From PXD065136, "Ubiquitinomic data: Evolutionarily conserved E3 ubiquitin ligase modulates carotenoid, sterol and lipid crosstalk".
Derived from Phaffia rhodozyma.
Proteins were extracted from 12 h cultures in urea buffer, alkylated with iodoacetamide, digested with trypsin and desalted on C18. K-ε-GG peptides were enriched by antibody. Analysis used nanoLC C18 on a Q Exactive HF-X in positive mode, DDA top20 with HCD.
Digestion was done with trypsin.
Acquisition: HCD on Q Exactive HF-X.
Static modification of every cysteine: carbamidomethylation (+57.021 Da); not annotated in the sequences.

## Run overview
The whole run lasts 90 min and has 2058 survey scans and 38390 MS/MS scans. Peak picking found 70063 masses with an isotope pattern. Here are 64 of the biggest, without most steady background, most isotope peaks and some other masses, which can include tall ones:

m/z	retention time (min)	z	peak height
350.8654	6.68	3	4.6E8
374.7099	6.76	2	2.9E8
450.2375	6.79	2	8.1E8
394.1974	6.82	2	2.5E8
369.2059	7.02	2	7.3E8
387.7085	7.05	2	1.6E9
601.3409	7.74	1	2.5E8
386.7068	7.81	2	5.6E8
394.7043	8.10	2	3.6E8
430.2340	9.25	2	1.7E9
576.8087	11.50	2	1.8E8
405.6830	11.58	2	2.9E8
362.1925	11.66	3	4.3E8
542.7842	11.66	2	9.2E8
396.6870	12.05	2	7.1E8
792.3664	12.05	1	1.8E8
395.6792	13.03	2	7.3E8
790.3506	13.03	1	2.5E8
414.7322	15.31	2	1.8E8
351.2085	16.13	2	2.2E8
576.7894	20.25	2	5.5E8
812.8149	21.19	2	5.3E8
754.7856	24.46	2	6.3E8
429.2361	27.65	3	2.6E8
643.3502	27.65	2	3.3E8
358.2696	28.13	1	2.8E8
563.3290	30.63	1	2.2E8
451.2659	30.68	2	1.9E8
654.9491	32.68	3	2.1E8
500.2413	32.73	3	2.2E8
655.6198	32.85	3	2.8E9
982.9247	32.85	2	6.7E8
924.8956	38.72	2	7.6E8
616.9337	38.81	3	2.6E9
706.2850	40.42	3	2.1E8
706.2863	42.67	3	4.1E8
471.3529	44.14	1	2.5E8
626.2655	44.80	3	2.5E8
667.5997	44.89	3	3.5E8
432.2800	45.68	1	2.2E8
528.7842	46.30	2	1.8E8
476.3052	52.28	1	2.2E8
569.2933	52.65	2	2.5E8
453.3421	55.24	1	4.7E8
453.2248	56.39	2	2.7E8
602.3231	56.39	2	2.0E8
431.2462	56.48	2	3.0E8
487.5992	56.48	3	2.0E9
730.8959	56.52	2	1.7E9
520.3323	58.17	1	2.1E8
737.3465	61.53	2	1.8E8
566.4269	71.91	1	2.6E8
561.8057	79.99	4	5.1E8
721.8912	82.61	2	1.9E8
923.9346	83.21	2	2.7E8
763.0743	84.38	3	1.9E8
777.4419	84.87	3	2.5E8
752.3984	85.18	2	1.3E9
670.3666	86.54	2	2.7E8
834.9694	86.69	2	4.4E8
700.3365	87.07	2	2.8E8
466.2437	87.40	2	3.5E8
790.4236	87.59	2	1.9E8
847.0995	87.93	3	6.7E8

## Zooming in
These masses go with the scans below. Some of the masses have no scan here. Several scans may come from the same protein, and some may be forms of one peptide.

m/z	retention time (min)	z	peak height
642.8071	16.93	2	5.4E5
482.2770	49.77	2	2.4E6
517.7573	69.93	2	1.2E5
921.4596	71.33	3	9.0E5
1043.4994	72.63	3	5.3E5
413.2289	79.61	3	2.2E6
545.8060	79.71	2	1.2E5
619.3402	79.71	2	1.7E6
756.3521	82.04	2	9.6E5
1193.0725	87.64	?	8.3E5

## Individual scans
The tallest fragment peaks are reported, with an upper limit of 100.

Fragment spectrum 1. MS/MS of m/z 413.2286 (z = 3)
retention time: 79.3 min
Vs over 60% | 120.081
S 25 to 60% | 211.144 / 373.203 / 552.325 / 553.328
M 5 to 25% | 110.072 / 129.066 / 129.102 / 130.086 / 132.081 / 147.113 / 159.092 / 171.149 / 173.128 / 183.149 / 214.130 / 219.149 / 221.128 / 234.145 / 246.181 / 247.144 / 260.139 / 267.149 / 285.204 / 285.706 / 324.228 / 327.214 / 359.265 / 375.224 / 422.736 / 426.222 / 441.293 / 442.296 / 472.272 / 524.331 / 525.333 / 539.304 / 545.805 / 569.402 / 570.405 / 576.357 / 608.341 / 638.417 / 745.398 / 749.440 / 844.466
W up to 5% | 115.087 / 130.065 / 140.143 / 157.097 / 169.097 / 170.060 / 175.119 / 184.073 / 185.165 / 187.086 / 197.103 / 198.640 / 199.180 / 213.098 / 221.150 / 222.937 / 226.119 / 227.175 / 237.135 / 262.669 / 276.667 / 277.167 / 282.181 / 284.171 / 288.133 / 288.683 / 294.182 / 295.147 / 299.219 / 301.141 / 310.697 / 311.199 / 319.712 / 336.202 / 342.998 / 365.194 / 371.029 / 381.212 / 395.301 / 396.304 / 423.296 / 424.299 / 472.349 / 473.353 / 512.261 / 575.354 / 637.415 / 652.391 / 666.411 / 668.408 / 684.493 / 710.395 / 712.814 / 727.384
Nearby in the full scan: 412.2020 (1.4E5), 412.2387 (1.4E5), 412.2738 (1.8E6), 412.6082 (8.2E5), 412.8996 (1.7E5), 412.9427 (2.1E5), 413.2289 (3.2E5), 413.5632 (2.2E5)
Candidate: FFVVHGGLFSK [firm]
Protein: Serine/threonine-protein phosphatase (A0A0F7SFV5, Phaffia rhodozyma)
Marked peaks: 147.113: y1 | 234.145: y2 | 381.212: y3 | 608.341: y6 | 745.398: y7 | 373.203: y7^2 | 844.466: y8 | 422.736: y8^2 | 472.272: y9^2 | 545.805: y10^2 | 295.147: b2 | 129.102: y1-H2O | 130.086: y1-NH3 | 727.384: y7-H2O | 267.149: a2 | 336.202: internal-VVH | 365.194: internal-HGGL | 110.072: immonium H | 120.081: immonium F

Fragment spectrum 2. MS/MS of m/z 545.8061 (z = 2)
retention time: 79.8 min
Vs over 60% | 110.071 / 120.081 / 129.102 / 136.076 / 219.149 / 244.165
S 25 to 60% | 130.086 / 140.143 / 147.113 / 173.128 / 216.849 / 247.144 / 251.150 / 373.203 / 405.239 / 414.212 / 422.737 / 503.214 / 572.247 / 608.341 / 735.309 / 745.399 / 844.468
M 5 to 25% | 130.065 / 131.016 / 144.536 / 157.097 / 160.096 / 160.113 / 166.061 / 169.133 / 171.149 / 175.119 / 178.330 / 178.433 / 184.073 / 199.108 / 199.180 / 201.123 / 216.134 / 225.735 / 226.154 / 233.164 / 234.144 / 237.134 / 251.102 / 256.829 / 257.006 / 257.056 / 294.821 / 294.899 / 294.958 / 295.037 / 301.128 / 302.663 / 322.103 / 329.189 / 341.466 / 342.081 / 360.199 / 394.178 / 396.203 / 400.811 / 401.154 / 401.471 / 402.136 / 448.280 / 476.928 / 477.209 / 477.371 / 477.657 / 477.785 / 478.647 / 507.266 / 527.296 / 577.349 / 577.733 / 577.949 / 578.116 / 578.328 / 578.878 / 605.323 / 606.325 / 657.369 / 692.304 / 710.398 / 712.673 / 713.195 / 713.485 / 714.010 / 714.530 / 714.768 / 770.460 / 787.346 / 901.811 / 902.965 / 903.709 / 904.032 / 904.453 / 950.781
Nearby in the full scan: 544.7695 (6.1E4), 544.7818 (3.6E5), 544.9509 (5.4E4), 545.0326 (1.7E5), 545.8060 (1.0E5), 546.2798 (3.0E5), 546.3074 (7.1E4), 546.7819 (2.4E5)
Against scan 1, this peptide measures about 147.07 Da lighter. Shared peaks include scan 1's y1, y2, y6, y7, y7^2, y8 and y8^2.
Candidate: FVVHGGLFSK [firm]
Protein: Serine/threonine-protein phosphatase (A0A0F7SFV5, Phaffia rhodozyma)
Marked peaks: 147.113: y1 | 234.144: y2 | 608.341: y6 | 745.399: y7 | 373.203: y7^2 | 844.468: y8 | 422.737: y8^2 | 247.144: b2 | 710.398: b7 | 129.102: y1-H2O | 130.086: y1-NH3 | 216.134: y2-H2O | 219.149: a2 | 110.071: immonium H | 120.081: immonium F

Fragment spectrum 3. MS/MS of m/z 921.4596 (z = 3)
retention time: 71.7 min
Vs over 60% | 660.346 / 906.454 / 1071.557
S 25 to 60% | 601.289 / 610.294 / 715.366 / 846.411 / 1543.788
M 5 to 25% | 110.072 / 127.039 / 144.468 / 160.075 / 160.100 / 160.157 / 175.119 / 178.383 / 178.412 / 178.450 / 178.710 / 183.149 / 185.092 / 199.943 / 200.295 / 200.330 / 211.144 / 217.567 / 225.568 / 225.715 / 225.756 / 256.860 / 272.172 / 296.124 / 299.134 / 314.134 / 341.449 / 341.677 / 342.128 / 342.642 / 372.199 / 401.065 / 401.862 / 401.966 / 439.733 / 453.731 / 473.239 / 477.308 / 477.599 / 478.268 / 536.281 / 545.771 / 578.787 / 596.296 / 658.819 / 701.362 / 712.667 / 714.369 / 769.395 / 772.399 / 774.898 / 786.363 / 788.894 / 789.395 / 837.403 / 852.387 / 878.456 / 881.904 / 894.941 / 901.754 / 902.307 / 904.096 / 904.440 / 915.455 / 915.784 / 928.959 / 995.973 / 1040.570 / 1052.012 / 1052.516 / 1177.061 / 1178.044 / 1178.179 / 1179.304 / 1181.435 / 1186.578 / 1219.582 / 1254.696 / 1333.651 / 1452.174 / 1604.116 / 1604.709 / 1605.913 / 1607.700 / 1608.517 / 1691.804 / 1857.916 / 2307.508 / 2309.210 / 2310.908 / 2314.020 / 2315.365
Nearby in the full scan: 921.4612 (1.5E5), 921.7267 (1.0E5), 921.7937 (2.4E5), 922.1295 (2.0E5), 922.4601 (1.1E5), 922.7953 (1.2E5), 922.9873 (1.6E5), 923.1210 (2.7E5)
Candidate: SQRPATQHPSEPIFDPSNIPYQPR [firm]
Protein: Ubiquitin system component Cue (A0A0F7SG39, Phaffia rhodozyma)
Marked peaks: 175.119: y1 | 272.172: y2 | 660.346: y5 | 1071.557: y9 | 536.281: y9^2 | 1186.578: y10 | 1333.651: y11 | 1543.788: y13 | 772.399: y13^2 | 928.959: y16^2 | 372.199: b3 | 769.395: b7 | 906.454: b8 | 453.731: b8^2 | 545.771: b10^2 | 1219.582: b11 | 610.294: b11^2 | 658.819: b12^2 | 715.366: b13^2 | 788.894: b14^2 | 1691.804: b15 | 846.411: b15^2 | 894.941: b16^2 | 1052.012: b19^2 | 1052.516: y18-H2O^2 | 601.289: b11-H2O^2 | 837.403: b15-H2O^2 | 878.456: a8 | 915.455: prec-H2O^3 | 915.784: prec-NH3^3 | 183.149: internal-PI-CO | 185.092: internal-PS | 211.144: internal-PI | 296.124: internal-PSE-H2O | 299.134: internal-PSN | 314.134: internal-PSE | 473.239: internal-PIFD | 110.072: immonium H | 789.395: b14^2 iso1

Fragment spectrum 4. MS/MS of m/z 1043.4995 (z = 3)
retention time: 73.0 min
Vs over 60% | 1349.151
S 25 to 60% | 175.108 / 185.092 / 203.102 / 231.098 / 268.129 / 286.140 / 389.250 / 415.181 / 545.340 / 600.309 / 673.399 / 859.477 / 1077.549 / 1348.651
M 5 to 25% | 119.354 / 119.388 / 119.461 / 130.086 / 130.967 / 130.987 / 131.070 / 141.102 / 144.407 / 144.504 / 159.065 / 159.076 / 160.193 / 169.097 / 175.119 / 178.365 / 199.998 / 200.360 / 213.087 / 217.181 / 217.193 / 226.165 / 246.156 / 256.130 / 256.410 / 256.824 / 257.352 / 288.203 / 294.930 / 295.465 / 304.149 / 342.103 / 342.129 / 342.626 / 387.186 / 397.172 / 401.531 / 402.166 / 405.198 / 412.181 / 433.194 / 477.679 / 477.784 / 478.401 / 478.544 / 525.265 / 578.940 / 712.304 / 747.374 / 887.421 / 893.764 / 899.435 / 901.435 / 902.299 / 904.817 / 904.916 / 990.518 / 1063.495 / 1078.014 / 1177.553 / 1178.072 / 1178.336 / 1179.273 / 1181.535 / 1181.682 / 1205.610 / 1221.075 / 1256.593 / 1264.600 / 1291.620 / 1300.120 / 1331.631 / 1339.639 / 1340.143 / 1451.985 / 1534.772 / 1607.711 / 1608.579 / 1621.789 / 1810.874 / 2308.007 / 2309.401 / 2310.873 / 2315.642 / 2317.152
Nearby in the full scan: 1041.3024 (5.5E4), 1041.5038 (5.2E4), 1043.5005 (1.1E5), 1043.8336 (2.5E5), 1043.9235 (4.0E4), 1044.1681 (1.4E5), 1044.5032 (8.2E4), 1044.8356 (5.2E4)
Candidate: TTTEPASSSITENSTSSK(+114.04)QSMWQGVTIR [firm]
Protein: Uncharacterized protein (A0A0F7SH30, Phaffia rhodozyma)
Marked peaks: 175.119: y1 | 288.203: y2 | 389.250: y3 | 545.340: y5 | 673.399: y6 | 859.477: y7 | 990.518: y8 | 1077.549: y9 | 1205.610: y10 | 1534.772: y12 | 1264.600: y22^2 | 1300.120: y23^2 | 1348.651: y24^2 | 203.102: b2 | 304.149: b3 | 433.194: b4 | 1291.620: y23-NH3^2 | 1339.639: y24-H2O^2 | 1340.143: y24-NH3^2 | 185.092: b2-H2O | 286.140: b3-H2O | 415.181: b4-H2O | 175.108: a2 | 405.198: a4 | 141.102: internal-PA-CO | 159.076: internal-AS | 169.097: internal-PA | 213.087: internal-TE-H2O | 231.098: internal-TE | 256.130: internal-PAS | 1349.151: y24^2 iso1

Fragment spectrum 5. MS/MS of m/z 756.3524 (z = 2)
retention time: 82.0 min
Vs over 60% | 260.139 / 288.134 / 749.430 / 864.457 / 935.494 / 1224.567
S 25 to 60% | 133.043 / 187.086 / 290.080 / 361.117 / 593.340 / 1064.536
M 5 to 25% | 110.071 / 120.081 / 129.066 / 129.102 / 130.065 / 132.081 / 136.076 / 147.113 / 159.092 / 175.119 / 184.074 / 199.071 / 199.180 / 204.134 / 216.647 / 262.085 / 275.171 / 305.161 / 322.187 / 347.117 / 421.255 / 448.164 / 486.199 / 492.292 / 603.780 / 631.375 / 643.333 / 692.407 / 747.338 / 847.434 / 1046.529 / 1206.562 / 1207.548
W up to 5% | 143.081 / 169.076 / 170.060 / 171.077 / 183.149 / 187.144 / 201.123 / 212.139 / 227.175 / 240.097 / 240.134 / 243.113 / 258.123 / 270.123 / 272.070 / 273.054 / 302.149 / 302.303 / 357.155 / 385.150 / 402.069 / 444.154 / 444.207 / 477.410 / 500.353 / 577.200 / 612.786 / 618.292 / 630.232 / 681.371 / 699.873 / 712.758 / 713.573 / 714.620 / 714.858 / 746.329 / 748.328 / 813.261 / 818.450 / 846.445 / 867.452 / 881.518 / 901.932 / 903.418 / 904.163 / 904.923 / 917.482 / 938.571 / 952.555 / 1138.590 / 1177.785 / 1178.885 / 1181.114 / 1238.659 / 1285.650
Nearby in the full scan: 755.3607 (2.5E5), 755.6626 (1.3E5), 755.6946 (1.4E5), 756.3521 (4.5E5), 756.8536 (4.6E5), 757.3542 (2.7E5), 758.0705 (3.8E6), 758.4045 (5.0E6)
Candidate: TWCEAN(+0.98)GVTAVFR [firm]
Protein: Serine/threonine-protein phosphatase (A0A0F7SFV5, Phaffia rhodozyma)
Marked peaks: 175.119: y1 | 322.187: y2 | 421.255: y3 | 492.292: y4 | 593.340: y5 | 692.407: y6 | 749.430: y7 | 864.457: y8 | 935.494: y9 | 1064.536: y10 | 1224.567: y11 | 612.786: y11^2 | 288.134: b2 | 448.164: b3 | 305.161: y2-NH3 | 846.445: y8-H2O | 847.434: y8-NH3 | 917.482: y9-H2O | 1046.529: y10-H2O | 1206.562: y11-H2O | 1207.548: y11-NH3 | 603.780: y11-H2O^2 | 270.123: b2-H2O | 630.232: b5-H2O | 260.139: a2 | 747.338: prec-H2O^2 | 201.123: internal-VT | 262.085: internal-CE-CO | 272.070: internal-CE-H2O | 290.080: internal-CE | 347.117: internal-WC | 361.117: internal-CEA | 120.081: immonium F | 133.043: immonium C(cam) | 159.092: immonium W

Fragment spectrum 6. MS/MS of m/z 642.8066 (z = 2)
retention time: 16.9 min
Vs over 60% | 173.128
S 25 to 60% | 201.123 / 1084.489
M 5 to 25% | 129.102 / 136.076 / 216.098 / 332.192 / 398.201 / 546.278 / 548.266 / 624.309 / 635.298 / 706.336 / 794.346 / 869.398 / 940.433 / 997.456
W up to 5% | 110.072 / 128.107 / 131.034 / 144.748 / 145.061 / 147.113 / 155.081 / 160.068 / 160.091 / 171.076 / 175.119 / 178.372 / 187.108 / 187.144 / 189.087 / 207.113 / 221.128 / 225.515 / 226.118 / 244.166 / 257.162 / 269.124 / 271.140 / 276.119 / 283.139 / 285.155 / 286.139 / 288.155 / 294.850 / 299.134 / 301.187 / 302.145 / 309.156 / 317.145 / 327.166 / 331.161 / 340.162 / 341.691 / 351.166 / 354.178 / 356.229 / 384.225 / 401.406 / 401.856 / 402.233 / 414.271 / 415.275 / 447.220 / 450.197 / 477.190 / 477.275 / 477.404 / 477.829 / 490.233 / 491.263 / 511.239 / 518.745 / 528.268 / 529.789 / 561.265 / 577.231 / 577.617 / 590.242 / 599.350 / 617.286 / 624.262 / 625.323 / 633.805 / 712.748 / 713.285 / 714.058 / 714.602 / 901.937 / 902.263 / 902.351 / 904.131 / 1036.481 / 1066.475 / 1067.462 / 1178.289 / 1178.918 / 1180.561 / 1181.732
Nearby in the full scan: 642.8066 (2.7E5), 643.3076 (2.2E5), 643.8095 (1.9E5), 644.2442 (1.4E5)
Candidate: TVSGAYASTDGQK [firm]
Protein: Inositol-1,4,5-triphosphate 5-phosphatase (Synaptojanin), INP51/INP52/INP53 family (A0A0F7SF21, Phaffia rhodozyma)
Marked peaks: 147.113: y1 | 332.192: y3 | 447.220: y4 | 548.266: y5 | 635.298: y6 | 706.336: y7 | 869.398: y8 | 940.433: y9 | 997.456: y10 | 1084.489: y11 | 201.123: b2 | 288.155: b3 | 129.102: y1-H2O | 257.162: y2-H2O | 617.286: y6-H2O | 1066.475: y11-H2O | 1067.462: y11-NH3 | 327.166: b4-H2O | 398.201: b5-H2O | 561.265: b6-H2O | 173.128: a2 | 633.805: prec-H2O^2 | 145.061: internal-SG | 171.076: internal-ST-H2O | 187.108: internal-VS | 189.087: internal-ST | 216.098: internal-SGA | 136.076: immonium Y

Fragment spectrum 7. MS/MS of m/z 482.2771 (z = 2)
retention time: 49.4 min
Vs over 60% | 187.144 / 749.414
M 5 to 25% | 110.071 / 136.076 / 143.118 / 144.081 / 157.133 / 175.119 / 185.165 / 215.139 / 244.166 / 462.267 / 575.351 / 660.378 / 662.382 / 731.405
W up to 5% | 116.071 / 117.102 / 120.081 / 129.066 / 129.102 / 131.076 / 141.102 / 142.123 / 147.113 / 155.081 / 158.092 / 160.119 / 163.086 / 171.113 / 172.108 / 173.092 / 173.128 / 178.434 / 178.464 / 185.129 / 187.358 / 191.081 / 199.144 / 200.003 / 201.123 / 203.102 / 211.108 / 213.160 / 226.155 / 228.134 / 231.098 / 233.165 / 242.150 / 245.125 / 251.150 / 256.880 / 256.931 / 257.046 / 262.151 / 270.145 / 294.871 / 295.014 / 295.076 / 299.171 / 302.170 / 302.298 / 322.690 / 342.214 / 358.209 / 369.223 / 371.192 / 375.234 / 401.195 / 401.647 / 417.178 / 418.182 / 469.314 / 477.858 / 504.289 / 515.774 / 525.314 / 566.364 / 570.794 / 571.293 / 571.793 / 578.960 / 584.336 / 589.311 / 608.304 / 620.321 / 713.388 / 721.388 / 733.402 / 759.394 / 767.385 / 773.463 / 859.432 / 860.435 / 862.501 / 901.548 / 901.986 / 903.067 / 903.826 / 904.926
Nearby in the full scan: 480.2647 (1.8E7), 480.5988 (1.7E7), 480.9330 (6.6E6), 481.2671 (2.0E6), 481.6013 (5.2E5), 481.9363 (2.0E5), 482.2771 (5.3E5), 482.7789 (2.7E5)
Candidate: TLSSLSLSR [firm]
Protein: Serine/threonine-protein phosphatase (A0A0F7SFV5, Phaffia rhodozyma)
Marked peaks: 175.119: y1 | 262.151: y2 | 375.234: y3 | 462.267: y4 | 575.351: y5 | 662.382: y6 | 749.414: y7 | 862.501: y8 | 215.139: b2 | 302.170: b3 | 158.092: y1-NH3 | 245.125: y2-NH3 | 358.209: y3-NH3 | 322.690: y6-H2O^2 | 731.405: y7-H2O | 371.192: b4-H2O | 187.144: a2 | 173.128: internal-LS-CO | 201.123: internal-LS

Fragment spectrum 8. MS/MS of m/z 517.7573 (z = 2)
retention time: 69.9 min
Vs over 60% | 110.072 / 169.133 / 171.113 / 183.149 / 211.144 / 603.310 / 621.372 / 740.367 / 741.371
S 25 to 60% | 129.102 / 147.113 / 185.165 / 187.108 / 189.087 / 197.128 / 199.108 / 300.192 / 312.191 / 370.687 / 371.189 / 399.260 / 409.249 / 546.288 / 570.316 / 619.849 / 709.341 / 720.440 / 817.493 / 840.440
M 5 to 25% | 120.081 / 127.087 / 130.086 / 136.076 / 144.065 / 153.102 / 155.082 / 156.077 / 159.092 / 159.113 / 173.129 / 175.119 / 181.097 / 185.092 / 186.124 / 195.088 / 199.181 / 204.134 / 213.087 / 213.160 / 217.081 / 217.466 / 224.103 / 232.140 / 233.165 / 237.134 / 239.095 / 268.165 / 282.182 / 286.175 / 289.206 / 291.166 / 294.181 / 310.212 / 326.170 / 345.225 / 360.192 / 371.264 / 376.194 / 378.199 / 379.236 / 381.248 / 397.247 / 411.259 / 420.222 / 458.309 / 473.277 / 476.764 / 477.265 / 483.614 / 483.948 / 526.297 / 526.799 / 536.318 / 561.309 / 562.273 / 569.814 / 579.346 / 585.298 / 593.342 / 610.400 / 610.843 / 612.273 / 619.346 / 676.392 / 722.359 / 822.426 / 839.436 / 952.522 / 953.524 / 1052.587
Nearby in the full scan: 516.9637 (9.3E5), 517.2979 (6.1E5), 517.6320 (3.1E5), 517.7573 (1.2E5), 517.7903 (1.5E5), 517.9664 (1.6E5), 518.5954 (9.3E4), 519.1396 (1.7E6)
Candidate: DPIFWSNR [good]
Protein: Serine/threonine-protein phosphatase (A0A0F7SFV5, Phaffia rhodozyma)
Marked peaks: 175.119: y1 | 376.194: y3 | 562.273: y4 | 709.341: y5 | 822.426: y6 | 213.087: b2 | 326.170: b3 | 185.092: a2 | 120.081: immonium F | 159.092: immonium W
Further peaks fit a co-eluting peptide: DTPVYLLGR [z=2] - 217.081: b2 | 232.140: y2 | 345.225: y3 | 458.309: y4 | 621.372: y5 | 720.440: y6 | 817.493: y7

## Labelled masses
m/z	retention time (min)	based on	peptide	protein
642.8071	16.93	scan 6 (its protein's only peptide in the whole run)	TVSGAYASTDGQK	Inositol-1,4,5-triphosphate 5-phosphatase (Synaptojanin), INP51/INP52/INP53 family (A0A0F7SF21) (rests on one peptide)
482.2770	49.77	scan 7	TLSSLSLSR	Serine/threonine-protein phosphatase (A0A0F7SFV5)
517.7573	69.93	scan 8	DPIFWSNR	Serine/threonine-protein phosphatase (A0A0F7SFV5)
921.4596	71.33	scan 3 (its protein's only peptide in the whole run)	SQRPATQHPSEPIFDPSNIPYQPR	Ubiquitin system component Cue (A0A0F7SG39) (rests on one peptide)
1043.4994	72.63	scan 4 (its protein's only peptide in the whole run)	TTTEPASSSITENSTSSK(+114.04)QSMWQGVTIR	Uncharacterized protein (A0A0F7SH30) (rests on one peptide)
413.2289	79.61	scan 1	FFVVHGGLFSK	Serine/threonine-protein phosphatase (A0A0F7SFV5)
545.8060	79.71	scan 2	FVVHGGLFSK	Serine/threonine-protein phosphatase (A0A0F7SFV5)
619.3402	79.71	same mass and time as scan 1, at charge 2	FFVVHGGLFSK	Serine/threonine-protein phosphatase (A0A0F7SFV5)
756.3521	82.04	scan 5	TWCEAN(+0.98)GVTAVFR	Serine/threonine-protein phosphatase (A0A0F7SFV5)
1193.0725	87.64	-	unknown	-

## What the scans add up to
- Scans 1, 2, 5, 7 and 8: 5 peptides of Serine/threonine-protein phosphatase (A0A0F7SFV5, Phaffia rhodozyma). These scans cover residues 104-111, 409-417, 432-442 and 498-510 of its 581 residues.